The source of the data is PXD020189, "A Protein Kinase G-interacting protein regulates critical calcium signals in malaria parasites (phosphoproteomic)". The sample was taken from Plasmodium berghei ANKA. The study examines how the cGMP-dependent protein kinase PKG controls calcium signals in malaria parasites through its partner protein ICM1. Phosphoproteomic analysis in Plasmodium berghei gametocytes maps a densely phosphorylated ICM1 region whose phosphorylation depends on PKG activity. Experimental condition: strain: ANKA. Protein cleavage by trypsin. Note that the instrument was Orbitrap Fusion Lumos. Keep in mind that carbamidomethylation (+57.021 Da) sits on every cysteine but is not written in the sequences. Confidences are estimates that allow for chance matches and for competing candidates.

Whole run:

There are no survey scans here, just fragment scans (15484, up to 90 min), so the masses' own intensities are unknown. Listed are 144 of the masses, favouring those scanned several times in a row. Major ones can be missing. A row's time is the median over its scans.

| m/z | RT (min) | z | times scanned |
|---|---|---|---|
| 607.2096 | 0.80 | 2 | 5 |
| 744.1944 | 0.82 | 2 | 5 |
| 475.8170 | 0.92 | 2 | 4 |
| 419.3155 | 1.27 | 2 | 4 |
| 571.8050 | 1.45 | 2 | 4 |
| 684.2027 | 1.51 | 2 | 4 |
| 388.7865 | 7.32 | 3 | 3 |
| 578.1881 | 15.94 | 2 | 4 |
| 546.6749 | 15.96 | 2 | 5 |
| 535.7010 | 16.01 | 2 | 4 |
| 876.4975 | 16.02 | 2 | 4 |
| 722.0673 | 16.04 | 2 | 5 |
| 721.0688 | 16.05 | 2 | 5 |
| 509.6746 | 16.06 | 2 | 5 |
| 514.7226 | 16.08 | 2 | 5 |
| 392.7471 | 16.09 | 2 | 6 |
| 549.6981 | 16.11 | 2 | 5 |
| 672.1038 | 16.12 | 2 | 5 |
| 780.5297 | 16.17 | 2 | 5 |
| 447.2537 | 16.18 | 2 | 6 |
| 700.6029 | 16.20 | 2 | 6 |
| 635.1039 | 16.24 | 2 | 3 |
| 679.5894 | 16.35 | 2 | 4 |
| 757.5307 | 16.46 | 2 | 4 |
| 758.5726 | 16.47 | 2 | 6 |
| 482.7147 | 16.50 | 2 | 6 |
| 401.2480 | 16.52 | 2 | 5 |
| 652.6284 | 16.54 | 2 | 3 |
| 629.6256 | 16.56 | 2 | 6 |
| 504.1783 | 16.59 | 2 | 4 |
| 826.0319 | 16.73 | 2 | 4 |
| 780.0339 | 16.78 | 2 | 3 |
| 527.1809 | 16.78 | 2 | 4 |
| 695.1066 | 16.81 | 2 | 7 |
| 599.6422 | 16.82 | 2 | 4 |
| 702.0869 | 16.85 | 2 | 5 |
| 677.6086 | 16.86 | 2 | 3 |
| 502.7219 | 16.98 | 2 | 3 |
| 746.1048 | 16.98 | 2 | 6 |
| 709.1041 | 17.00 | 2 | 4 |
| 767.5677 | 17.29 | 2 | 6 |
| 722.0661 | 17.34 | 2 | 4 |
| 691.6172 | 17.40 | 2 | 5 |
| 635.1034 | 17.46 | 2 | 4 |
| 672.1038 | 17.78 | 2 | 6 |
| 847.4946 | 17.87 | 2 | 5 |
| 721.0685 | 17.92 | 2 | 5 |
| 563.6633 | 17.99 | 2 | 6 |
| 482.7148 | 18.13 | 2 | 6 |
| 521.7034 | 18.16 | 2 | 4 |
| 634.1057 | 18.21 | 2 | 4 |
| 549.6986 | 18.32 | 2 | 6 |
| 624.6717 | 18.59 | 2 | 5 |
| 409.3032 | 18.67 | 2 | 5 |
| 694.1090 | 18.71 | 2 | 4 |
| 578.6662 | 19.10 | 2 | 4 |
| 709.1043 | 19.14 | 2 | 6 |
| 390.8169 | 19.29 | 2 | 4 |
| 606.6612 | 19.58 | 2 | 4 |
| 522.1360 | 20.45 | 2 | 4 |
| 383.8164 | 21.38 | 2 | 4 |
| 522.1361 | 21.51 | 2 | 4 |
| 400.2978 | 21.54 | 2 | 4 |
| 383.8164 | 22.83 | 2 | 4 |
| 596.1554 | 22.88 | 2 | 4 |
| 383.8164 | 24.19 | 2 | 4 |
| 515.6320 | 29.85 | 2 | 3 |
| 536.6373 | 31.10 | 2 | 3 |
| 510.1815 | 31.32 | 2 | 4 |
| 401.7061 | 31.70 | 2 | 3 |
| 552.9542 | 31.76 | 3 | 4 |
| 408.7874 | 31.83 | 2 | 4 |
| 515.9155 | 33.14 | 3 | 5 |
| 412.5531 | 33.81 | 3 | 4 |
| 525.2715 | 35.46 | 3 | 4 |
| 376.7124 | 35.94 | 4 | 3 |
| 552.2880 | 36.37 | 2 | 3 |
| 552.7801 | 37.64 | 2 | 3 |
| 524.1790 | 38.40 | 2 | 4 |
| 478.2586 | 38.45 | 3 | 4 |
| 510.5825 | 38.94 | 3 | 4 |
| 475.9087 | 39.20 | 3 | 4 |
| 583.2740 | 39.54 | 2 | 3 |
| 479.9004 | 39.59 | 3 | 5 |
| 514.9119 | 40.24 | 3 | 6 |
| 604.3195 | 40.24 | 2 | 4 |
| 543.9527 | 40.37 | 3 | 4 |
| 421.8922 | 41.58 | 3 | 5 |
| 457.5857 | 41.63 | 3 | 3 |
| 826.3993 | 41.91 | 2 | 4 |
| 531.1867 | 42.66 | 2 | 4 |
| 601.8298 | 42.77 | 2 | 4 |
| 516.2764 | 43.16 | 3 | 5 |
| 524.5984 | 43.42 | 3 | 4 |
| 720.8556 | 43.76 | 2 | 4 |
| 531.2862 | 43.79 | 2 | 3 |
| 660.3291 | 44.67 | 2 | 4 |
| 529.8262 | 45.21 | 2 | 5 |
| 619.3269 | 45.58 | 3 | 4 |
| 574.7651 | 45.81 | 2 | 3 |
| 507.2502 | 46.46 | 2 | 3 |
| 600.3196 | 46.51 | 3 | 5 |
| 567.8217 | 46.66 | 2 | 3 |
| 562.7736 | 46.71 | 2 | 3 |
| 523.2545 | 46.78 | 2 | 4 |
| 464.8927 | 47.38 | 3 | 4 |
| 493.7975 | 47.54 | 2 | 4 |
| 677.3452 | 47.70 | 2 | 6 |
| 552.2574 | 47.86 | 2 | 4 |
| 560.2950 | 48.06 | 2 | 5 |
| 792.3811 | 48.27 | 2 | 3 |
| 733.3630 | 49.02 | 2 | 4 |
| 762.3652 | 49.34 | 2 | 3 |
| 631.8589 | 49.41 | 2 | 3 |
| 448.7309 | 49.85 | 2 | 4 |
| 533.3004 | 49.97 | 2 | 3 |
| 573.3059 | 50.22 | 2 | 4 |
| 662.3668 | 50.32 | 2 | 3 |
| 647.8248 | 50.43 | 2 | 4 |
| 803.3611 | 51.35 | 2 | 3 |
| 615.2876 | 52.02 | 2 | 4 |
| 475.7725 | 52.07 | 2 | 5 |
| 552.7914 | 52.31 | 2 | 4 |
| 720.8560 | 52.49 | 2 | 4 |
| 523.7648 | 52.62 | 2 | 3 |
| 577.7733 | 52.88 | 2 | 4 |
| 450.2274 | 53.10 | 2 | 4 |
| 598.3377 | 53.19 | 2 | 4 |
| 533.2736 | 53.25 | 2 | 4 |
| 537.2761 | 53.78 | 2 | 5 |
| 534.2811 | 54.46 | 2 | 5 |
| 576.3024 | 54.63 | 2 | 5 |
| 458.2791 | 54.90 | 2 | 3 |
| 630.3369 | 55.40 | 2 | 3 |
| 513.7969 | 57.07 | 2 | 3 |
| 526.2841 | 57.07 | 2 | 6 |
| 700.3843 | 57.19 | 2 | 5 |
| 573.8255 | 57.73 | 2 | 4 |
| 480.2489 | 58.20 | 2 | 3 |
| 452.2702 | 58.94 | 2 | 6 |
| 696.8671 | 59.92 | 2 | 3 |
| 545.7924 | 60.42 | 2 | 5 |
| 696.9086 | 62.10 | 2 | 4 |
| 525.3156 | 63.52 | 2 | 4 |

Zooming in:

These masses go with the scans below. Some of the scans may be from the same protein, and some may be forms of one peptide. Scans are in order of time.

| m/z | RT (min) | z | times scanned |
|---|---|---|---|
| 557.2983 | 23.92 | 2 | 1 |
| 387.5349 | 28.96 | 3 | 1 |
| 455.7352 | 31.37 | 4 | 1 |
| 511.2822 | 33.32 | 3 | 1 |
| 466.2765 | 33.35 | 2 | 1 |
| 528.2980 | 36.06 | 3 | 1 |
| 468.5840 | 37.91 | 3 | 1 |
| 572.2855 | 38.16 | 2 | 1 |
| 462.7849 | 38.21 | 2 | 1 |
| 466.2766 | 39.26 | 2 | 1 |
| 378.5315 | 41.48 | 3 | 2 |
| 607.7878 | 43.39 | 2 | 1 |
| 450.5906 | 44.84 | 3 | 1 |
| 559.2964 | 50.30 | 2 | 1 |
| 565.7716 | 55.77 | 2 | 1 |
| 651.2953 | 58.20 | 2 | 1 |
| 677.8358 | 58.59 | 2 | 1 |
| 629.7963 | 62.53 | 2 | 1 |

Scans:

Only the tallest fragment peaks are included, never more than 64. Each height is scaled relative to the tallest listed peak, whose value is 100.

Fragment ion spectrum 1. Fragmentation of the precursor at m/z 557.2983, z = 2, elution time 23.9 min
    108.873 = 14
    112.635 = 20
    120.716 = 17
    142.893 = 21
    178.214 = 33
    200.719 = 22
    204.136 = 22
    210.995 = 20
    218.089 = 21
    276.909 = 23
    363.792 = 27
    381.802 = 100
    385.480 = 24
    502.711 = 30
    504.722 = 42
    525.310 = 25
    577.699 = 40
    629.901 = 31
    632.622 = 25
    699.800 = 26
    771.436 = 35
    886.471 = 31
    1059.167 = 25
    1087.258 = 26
Ions assigned:
- y_2, 204.136
- y_7, 771.436
- y_8, 886.471
Peptide call: INDPNKIDGK
Estimated probability: 75%
Other possibilities: something else (25%)
Source protein: Multidrug resistance protein 1, putative (PBANKA_1237800, A0A509ANP8), if the peptide is right

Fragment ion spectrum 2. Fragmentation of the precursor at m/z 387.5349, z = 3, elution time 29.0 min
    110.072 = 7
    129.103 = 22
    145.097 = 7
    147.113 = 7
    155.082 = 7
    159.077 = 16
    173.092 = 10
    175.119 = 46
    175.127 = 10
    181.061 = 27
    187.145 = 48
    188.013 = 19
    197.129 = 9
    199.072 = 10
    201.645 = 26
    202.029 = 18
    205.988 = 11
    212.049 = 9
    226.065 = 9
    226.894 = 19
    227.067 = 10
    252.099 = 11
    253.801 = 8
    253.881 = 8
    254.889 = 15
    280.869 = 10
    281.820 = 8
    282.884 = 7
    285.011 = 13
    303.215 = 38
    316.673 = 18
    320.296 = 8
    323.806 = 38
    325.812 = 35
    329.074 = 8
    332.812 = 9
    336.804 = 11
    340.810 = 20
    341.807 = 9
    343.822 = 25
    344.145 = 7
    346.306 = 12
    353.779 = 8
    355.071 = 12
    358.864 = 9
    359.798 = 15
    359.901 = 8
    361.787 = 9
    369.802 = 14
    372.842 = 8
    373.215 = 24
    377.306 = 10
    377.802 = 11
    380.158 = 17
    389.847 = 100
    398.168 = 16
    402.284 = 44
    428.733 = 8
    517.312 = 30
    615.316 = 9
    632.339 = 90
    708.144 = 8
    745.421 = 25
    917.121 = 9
Ions assigned:
- y_1, 175.119
- y_3²⁺, 201.645
- b_2-NH3, 227.067
- y_2, 303.215
- y_5²⁺, 316.673
- LDD internal, 344.145
- y_6²⁺, 373.215
- b_4-H2O, 398.168
- y_3, 402.284
- y_4, 517.312
- y_5-NH3, 615.316
- y_5, 632.339
- y_6, 745.421
Peptide call: QDATLDDVKR
Estimated probability: 99%
Other possibilities: -
Source protein: Multidrug resistance protein 1, putative (PBANKA_1237800, A0A509ANP8)

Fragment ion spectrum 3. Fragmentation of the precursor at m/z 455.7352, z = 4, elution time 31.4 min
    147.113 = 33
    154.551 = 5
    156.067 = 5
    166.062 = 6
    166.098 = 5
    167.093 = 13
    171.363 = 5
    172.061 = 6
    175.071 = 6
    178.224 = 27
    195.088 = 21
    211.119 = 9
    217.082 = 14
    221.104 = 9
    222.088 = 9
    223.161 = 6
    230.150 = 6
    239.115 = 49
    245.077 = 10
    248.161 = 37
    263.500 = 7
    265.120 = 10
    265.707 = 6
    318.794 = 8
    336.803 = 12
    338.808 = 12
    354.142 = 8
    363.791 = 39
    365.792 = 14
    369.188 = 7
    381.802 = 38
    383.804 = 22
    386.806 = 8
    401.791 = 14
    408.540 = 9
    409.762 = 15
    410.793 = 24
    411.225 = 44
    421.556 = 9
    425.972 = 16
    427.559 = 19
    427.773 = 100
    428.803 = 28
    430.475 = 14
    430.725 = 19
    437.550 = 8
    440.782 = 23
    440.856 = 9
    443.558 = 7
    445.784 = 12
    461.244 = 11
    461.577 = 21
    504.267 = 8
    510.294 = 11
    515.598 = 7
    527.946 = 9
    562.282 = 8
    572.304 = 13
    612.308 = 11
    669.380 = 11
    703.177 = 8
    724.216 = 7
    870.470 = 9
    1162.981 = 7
Ions assigned:
- y_1, 147.113
- a_2, 211.119
- b_2-H2O, 221.104
- y_2-H2O, 230.150
- b_2, 239.115
- y_2, 248.161
- b_3, 354.142
- b_10³⁺, 408.540
- y_3, 411.225
- y_14⁴⁺, 430.475
- y_14⁴⁺ M+1, 430.725
- b_11³⁺, 437.550
- y_4, 510.294
- y_13³⁺, 527.946
- b_10²⁺, 612.308
- y_11²⁺, 669.380
Peptide call: THDELIRDKDSVYTK
Estimated probability: 99%
Other possibilities: -
Source protein: Multidrug resistance protein 1, putative (PBANKA_1237800, A0A509ANP8)

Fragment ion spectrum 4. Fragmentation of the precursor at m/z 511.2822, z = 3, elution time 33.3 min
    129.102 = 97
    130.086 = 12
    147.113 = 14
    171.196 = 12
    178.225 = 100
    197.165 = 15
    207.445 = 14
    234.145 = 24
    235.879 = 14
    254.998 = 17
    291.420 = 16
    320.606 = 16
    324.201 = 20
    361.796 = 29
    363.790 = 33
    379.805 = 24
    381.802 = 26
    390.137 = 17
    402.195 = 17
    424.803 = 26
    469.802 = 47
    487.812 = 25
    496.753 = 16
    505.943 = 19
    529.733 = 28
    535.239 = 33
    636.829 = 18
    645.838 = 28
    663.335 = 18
Ions assigned:
- y_1-H2O, 129.102
- y_1-NH3, 130.086
- y_1, 147.113
- y_2, 234.145
- y_9²⁺, 496.753
- y_5, 535.239
- y_12-H2O²⁺, 636.829
- y_12²⁺, 645.838
- y_6, 663.335
Peptide call: KIQGLSEIKGDESK
Estimated probability: 90%
Other possibilities: -
Source protein: Dynein intermediate chain, putative (PBANKA_0822900, A0A509AJK6)

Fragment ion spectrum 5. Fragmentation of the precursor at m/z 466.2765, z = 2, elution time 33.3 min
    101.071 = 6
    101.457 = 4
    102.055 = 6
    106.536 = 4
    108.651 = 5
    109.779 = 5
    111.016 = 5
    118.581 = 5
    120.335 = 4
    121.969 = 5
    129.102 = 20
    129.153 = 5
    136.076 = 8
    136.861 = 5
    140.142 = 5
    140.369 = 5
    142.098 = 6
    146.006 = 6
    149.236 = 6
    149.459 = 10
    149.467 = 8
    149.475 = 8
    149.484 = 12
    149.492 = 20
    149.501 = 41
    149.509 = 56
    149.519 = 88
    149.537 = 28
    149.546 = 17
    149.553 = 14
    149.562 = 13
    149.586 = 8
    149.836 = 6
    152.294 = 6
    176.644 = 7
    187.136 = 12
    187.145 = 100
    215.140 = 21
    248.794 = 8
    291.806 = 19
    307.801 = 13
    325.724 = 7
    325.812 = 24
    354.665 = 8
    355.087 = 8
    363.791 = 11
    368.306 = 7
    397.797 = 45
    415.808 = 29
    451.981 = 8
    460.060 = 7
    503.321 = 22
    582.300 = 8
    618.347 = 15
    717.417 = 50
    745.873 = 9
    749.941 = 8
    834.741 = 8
Ions assigned:
- y_1-H2O, 129.102
- a_2, 187.145
- b_2, 215.140
- y_4, 503.321
- y_5, 618.347
- y_6, 717.417
Peptide call: TIVDIKDK
Estimated probability: 90%
Other possibilities: -
Source protein: Multidrug resistance protein 1, putative (PBANKA_1237800, A0A509ANP8)

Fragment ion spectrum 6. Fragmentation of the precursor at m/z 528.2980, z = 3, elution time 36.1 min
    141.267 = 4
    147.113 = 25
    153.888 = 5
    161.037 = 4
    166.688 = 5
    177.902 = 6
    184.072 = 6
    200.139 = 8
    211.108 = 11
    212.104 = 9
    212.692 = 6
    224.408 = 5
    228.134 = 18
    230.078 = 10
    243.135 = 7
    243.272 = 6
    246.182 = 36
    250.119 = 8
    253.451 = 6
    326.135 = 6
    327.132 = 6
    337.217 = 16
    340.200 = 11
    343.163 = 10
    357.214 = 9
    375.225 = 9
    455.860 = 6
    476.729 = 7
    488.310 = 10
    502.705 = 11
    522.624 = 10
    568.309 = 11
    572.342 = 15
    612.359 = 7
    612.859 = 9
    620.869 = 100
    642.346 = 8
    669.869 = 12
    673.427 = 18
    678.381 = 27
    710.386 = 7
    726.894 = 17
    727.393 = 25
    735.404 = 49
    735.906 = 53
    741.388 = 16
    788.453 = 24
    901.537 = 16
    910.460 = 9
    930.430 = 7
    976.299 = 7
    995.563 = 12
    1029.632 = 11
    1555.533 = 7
Ions assigned:
- y_1, 147.113
- a_2, 200.139
- b_2-NH3, 211.108
- PN internal, 212.104
- b_2, 228.134
- ND internal, 230.078
- IE internal, 243.135
- y_2, 246.182
- b_3-NH3, 326.135
- NDP internal, 327.132
- y_6²⁺, 337.217
- PNK internal, 340.200
- b_3, 343.163
- y_3-H2O, 357.214
- y_3, 375.225
- y_4, 488.310
- prec-NH3³⁺, 522.624
- PNKID internal, 568.309
- y_10²⁺, 572.342
- y_11-NH3²⁺, 612.359
- y_11-NH3²⁺ M+1, 612.859
- y_11²⁺, 620.869
- y_12-NH3²⁺, 669.869
- y_6, 673.427
- y_12²⁺, 678.381
- b_13-NH3²⁺, 710.386
- y_13-NH3²⁺, 726.894
- y_13-NH3²⁺ M+1, 727.393
- y_13²⁺, 735.404
- y_13²⁺ M+1, 735.906
- y_7, 788.453
- y_8, 901.537
- b_8, 910.460
- y_9, 1029.632
Peptide call: INDPNKIDGKIEVK
Estimated probability: 99%
Other possibilities: -
Source protein: Multidrug resistance protein 1, putative (PBANKA_1237800, A0A509ANP8)

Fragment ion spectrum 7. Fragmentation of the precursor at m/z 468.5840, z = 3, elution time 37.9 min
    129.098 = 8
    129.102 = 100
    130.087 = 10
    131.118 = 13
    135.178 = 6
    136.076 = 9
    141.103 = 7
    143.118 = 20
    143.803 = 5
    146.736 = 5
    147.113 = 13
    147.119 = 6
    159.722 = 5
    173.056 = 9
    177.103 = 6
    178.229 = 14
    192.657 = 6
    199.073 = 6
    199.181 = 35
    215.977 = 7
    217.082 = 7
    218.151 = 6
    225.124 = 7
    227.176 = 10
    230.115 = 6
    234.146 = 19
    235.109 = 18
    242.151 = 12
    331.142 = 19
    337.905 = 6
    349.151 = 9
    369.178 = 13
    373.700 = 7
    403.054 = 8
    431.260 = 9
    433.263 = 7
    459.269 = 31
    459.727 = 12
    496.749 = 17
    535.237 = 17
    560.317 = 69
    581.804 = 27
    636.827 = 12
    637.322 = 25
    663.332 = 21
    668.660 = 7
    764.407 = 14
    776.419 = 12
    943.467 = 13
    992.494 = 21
Relative to scan 4, the neutral mass is about 128.09 Da lighter. Shared peaks include scan 4's y_1, y_2, y_5, y_6 and y_9²⁺. Shifted by that mass, divided by the ion's charge: scan 4's y_12²⁺ to 581.804 (y_11²⁺ here).
Ions assigned:
- y_1-H2O, 129.102
- y_1-NH3, 130.087
- y_1, 147.113
- b_2-NH3, 225.124
- y_2, 234.146
- b_2, 242.151
- y_9²⁺, 496.749
- y_5, 535.237
- y_11²⁺, 581.804
- y_12-H2O²⁺, 636.827
- y_12-NH3²⁺, 637.322
- y_6, 663.332
- y_7, 776.419
- y_9, 992.494
Peptide call: IQGLSEIKGDESK
Estimated probability: 99%
Other possibilities: -
Source protein: Dynein intermediate chain, putative (PBANKA_0822900, A0A509AJK6)

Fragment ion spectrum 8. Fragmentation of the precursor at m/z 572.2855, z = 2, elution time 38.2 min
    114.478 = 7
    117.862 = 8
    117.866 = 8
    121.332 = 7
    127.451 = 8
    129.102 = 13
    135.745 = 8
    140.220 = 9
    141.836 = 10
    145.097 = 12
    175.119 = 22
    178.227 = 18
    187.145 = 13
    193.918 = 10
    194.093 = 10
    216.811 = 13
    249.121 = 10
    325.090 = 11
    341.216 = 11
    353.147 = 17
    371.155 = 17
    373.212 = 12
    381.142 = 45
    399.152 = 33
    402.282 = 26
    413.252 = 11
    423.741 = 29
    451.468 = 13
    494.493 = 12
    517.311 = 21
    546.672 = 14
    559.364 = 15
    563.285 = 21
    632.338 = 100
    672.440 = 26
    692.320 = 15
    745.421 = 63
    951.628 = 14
Compared with scan 2, the neutral mass is about 17.03 Da lighter. Recurring here: scan 2's y_1, y_3, y_4, y_5, y_6 and y_6²⁺.
Ions assigned:
- y_1, 175.119
- a_4, 371.155
- y_6²⁺, 373.212
- b_4-H2O, 381.142
- b_4, 399.152
- y_3, 402.282
- y_7²⁺, 423.741
- y_4, 517.311
- prec-H2O²⁺, 563.285
- y_5, 632.338
- y_6, 745.421
Peptide call: [Gln->pyro-Glu]-QDATLDDVKR
Estimated probability: 99%
Other possibilities: -
Source protein: Multidrug resistance protein 1, putative (PBANKA_1237800, A0A509ANP8)

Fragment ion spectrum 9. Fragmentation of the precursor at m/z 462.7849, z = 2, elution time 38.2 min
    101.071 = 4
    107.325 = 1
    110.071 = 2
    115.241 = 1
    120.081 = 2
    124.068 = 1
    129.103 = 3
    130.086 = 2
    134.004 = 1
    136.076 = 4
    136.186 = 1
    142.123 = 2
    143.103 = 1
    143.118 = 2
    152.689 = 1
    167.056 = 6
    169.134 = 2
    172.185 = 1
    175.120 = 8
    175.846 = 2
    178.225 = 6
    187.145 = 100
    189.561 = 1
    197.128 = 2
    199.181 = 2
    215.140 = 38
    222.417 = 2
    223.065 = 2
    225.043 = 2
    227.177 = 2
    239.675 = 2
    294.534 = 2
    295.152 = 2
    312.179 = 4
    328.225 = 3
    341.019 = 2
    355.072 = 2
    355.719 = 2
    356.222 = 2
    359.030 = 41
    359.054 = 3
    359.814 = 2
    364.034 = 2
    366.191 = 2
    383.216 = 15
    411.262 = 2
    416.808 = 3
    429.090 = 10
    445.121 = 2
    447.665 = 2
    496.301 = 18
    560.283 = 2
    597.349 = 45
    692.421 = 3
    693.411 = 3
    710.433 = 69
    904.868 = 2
Ions assigned:
- imm H, 110.071
- y_1, 175.120
- a_2, 187.145
- b_2-H2O, 197.128
- II-CO internal, 199.181
- b_2, 215.140
- II internal, 227.177
- y_2-NH3, 295.152
- y_2, 312.179
- b_3, 328.225
- y_6²⁺, 355.719
- y_3-NH3, 366.191
- y_3, 383.216
- b_4-H2O, 411.262
- y_4, 496.301
- y_5, 597.349
- y_6-H2O, 692.421
- y_6-NH3, 693.411
- y_6, 710.433
Peptide call: TIITIAHR
Estimated probability: 99%
Other possibilities: -
Source protein: Multidrug resistance protein 1, putative (PBANKA_1237800, A0A509ANP8)

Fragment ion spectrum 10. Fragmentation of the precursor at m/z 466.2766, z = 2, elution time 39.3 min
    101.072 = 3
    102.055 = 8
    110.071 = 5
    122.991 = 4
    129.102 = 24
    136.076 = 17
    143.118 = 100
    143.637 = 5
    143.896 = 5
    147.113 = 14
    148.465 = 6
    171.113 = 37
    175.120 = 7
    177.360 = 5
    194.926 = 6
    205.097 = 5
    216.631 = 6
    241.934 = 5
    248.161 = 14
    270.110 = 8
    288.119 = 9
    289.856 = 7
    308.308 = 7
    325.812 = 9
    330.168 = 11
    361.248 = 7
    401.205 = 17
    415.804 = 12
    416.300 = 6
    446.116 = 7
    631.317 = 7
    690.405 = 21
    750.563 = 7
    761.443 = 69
Ions assigned:
- imm E, 102.055
- y_1-H2O, 129.102
- a_2, 143.118
- y_1, 147.113
- b_2, 171.113
- y_2, 248.161
- ASE-H2O internal, 270.110
- ASE internal, 288.119
- SEI internal, 330.168
- y_3, 361.248
- ASEI internal, 401.205
- y_6, 690.405
- y_7, 761.443
Peptide call: AVASEIITK
Estimated probability: 85%
Other possibilities: something else (15%)
Source protein: Dynein intermediate chain, putative (PBANKA_0822900, A0A509AJK6)

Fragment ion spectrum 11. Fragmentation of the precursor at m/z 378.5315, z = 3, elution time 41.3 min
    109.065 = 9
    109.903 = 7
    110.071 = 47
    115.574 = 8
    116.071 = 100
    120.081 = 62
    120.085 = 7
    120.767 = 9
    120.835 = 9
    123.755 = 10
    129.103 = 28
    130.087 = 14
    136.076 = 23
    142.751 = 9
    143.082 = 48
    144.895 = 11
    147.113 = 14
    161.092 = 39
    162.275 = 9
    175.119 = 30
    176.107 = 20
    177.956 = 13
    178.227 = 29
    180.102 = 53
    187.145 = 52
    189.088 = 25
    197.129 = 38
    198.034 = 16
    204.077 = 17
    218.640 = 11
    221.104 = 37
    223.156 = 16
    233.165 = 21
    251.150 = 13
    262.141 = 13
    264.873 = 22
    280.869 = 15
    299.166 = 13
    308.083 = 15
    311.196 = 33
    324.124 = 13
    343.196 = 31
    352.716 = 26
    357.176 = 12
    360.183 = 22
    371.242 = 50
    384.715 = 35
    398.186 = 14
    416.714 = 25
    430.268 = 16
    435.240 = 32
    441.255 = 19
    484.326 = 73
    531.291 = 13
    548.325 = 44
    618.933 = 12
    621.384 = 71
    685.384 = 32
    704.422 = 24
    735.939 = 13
Ions assigned:
- imm H, 110.071
- a_2, 161.092
- y_1, 175.119
- b_2, 189.088
- y_5-CH4SO²⁺, 311.196
- y_5²⁺, 343.196
- y_3-CH4SO, 371.242
- y_6-CH4SO²⁺, 384.715
- IM[Oxidation]H internal, 398.186
- y_6²⁺, 416.714
- y_3, 435.240
- y_4-CH4SO, 484.326
- y_4, 548.325
- y_5-CH4SO, 621.384
- y_5, 685.384
Peptide call: STIM[Oxidation]HLLM[Oxidation]R
Estimated probability: 99%
Other possibilities: -
Source protein: Multidrug resistance protein 1, putative (PBANKA_1237800, A0A509ANP8)

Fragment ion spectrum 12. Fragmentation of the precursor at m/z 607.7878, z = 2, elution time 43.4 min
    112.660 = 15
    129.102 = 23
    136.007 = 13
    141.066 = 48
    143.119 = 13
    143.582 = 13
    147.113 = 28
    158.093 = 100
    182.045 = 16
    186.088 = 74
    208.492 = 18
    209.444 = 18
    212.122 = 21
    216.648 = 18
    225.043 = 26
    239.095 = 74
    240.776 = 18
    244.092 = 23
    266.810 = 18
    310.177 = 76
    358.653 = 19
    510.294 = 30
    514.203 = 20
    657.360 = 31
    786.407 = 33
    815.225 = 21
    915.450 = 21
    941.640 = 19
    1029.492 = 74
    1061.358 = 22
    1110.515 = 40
Ions assigned:
- y_1-H2O, 129.102
- y_1, 147.113
- a_2, 158.093
- b_2, 186.088
- NE internal, 244.092
- y_2, 310.177
- y_4, 510.294
- y_5, 657.360
- y_6, 786.407
- y_7, 915.450
- y_8, 1029.492
Peptide call: NANEEFTVYK
Estimated probability: 99%
Other possibilities: -
Source protein: Multidrug resistance protein 1, putative (PBANKA_1237800, A0A509ANP8)

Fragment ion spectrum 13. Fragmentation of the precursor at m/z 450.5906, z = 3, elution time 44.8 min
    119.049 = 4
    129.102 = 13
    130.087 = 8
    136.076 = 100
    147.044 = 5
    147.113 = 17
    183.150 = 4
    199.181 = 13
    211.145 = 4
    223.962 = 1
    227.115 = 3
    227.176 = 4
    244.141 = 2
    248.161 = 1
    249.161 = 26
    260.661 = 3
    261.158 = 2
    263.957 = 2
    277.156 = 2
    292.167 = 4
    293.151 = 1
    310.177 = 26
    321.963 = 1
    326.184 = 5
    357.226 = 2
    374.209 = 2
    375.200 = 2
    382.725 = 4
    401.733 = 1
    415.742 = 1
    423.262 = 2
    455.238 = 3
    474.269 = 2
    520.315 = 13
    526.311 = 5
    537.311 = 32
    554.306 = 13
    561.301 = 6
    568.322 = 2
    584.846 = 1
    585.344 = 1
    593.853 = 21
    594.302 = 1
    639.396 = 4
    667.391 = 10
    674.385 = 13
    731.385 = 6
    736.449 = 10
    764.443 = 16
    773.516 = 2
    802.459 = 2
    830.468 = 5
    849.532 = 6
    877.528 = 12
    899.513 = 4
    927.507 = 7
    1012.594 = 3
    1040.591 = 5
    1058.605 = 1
Ions assigned:
- y_1-H2O, 129.102
- y_1-NH3, 130.087
- imm Y, 136.076
- y_1, 147.113
- PI-CO internal, 183.150
- PI internal, 211.145
- SR internal, 244.141
- a_2, 249.161
- y_4²⁺, 260.661
- b_2, 277.156
- y_2-H2O, 292.167
- y_2-NH3, 293.151
- y_2, 310.177
- LSR internal, 357.226
- PIY internal, 374.209
- y_7²⁺, 415.742
- y_3, 423.262
- SRPN internal, 455.238
- y_4, 520.315
- y_9²⁺, 537.311
- y_10-H2O²⁺, 584.846
- y_10-NH3²⁺, 585.344
- y_10²⁺, 593.853
- b_6, 731.385
- a_8, 899.513
- b_8, 927.507
- a_9, 1012.594
- b_9, 1040.591
Peptide call: YLSRPNVPIYK
Estimated probability: 99%
Other possibilities: -
Source protein: Multidrug resistance protein 1, putative (PBANKA_1237800, A0A509ANP8)
Probable co-eluting peptide: LIISVNNK/2 at m/z 450.78, with b_2 227.176, y_2 261.158, y_3 375.200, y_4 474.269, y_5 561.301, y_6 674.385

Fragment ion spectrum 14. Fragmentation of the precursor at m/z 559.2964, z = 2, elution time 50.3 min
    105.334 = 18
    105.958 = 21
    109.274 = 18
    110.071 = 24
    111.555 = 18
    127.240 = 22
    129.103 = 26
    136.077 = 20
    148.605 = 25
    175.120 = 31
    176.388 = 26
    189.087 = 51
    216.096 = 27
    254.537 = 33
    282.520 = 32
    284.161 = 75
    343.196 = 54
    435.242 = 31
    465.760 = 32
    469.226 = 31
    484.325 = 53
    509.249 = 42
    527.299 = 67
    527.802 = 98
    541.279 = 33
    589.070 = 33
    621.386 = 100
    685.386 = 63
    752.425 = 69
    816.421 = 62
Against scan 11, the neutral mass is about 15.99 Da lighter. Recurring here: that scan's b_2, y_1, y_3, y_5 and y_5²⁺.
Ions assigned:
- imm H, 110.071
- y_1, 175.120
- b_2, 189.087
- b_3-H2O, 284.161
- y_5²⁺, 343.196
- y_3, 435.242
- y_4-CH4SO, 484.325
- prec-CH4SO²⁺, 527.299
- y_5-CH4SO, 621.386
- y_5, 685.386
- y_6-CH4SO, 752.425
- y_6, 816.421
Peptide call: STIMHLLM[Oxidation]R
Estimated probability: 99%
Other possibilities: -
Source protein: Multidrug resistance protein 1, putative (PBANKA_1237800, A0A509ANP8)

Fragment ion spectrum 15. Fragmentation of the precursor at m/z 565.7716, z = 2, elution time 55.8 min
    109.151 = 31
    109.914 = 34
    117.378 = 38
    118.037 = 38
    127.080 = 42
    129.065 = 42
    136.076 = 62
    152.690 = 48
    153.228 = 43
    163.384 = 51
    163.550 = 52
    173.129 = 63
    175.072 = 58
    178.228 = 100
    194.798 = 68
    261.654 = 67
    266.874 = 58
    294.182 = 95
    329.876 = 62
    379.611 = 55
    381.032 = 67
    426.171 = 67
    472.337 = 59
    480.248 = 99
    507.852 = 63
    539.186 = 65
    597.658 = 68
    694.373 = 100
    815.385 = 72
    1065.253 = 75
Ions assigned:
- b_2, 175.072
- y_2, 294.182
- y_4, 480.248
- y_6, 694.373
Peptide call: SSDFTIGEFK
Estimated probability: 70%
Other possibilities: something else (30%)
Source protein: P-type ATPase, putative (PBANKA_0806300, A0A509AGK1), if the peptide is right

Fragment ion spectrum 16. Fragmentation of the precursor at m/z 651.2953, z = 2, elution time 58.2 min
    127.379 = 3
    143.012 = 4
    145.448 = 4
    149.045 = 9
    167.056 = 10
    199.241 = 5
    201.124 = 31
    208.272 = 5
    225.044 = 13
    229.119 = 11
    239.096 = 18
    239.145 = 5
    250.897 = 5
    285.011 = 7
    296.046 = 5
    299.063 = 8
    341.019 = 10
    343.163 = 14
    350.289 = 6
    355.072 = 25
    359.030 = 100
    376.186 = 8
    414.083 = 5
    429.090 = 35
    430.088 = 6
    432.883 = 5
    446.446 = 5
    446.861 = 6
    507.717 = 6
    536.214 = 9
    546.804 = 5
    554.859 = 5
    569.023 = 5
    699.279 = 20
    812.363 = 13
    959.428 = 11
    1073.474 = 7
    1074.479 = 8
Ions assigned:
- a_2, 201.124
- b_2, 229.119
- b_3, 343.163
- y_3, 376.186
- y_4, 536.214
- y_5, 699.279
- y_6, 812.363
- y_7, 959.428
- y_8, 1073.474
- y_8 M+1, 1074.479
Peptide call: DLNFIYCDNK
Estimated probability: 99%
Other possibilities: -
Source protein: Dynein intermediate chain, putative (PBANKA_0822900, A0A509AJK6)

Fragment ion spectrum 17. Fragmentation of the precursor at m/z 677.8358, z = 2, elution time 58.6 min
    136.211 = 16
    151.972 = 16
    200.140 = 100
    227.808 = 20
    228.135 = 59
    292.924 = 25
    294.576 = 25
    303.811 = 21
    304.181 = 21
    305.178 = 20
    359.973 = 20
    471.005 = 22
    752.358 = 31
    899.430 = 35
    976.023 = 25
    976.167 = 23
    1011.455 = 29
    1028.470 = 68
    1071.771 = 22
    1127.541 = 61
Ions assigned:
- a_2, 200.140
- b_2, 228.135
- y_6, 752.358
- y_7, 899.430
- y_8, 1028.470
- y_9, 1127.541
Peptide call: NLVEFSFQNEK
Estimated probability: 90%
Other possibilities: -
Source protein: Dynein intermediate chain, putative (PBANKA_0822900, A0A509AJK6)

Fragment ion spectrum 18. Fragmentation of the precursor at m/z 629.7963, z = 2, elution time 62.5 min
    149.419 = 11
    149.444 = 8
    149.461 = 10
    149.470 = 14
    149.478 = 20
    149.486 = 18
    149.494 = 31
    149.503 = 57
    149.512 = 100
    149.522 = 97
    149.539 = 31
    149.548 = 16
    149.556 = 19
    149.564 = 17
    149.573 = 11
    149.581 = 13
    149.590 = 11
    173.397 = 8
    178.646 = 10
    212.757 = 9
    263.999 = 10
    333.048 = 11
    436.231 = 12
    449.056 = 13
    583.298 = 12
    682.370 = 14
Ions assigned:
- y_3, 436.231
- y_4, 583.298
- y_5, 682.370
Peptide call: GENEFVFFNR
Estimated probability: 90%
Other possibilities: -
Source protein: P-type ATPase, putative (PBANKA_0806300, A0A509AGK1)

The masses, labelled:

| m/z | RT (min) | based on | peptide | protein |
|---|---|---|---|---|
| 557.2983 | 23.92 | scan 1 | INDPNKIDGK (uncertain) | Multidrug resistance protein 1, putative (A0A509ANP8), if the peptide is right |
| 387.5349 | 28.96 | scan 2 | QDATLDDVKR | Multidrug resistance protein 1, putative (A0A509ANP8) |
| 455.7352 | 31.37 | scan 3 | THDELIRDKDSVYTK | Multidrug resistance protein 1, putative (A0A509ANP8) |
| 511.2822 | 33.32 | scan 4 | KIQGLSEIKGDESK | Dynein intermediate chain, putative (A0A509AJK6) |
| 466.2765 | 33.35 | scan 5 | TIVDIKDK | Multidrug resistance protein 1, putative (A0A509ANP8) |
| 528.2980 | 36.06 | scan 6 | INDPNKIDGKIEVK | Multidrug resistance protein 1, putative (A0A509ANP8) |
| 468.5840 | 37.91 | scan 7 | IQGLSEIKGDESK | Dynein intermediate chain, putative (A0A509AJK6) |
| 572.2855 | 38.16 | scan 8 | [Gln->pyro-Glu]-QDATLDDVKR | Multidrug resistance protein 1, putative (A0A509ANP8) |
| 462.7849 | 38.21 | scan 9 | TIITIAHR | Multidrug resistance protein 1, putative (A0A509ANP8) |
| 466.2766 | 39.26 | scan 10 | AVASEIITK | Dynein intermediate chain, putative (A0A509AJK6) |
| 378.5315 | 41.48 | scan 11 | STIM[Oxidation]HLLM[Oxidation]R | Multidrug resistance protein 1, putative (A0A509ANP8) |
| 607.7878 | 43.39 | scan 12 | NANEEFTVYK | Multidrug resistance protein 1, putative (A0A509ANP8) |
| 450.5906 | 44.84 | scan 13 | YLSRPNVPIYK | Multidrug resistance protein 1, putative (A0A509ANP8) |
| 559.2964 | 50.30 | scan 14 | STIMHLLM[Oxidation]R | Multidrug resistance protein 1, putative (A0A509ANP8) |
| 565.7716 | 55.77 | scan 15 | SSDFTIGEFK (uncertain) | P-type ATPase, putative (A0A509AGK1), if the peptide is right |
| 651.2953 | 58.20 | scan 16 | DLNFIYCDNK | Dynein intermediate chain, putative (A0A509AJK6) |
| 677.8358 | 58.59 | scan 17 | NLVEFSFQNEK | Dynein intermediate chain, putative (A0A509AJK6) |
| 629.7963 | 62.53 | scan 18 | GENEFVFFNR | P-type ATPase, putative (A0A509AGK1) |

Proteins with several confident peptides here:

- Scans 2, 3, 5, 6, 8, 9, 11, 12, 13 and 14: 8 peptides of Multidrug resistance protein 1, putative (PBANKA_1237800, A0A509ANP8). These scans cover residues 1113-1126, 1132-1142, 1165-1173, 1218-1227, 1274-1283, 1353-1360, 1364-1371 and 1399-1413 of its 1419 residues. Scan 1 may belong here too.
- Scans 4, 7, 10, 16 and 17: 5 peptides of Dynein intermediate chain, putative (PBANKA_0822900, A0A509AJK6). These scans cover residues 12-25, 58-68, 376-385 and 726-734 of its 797 residues.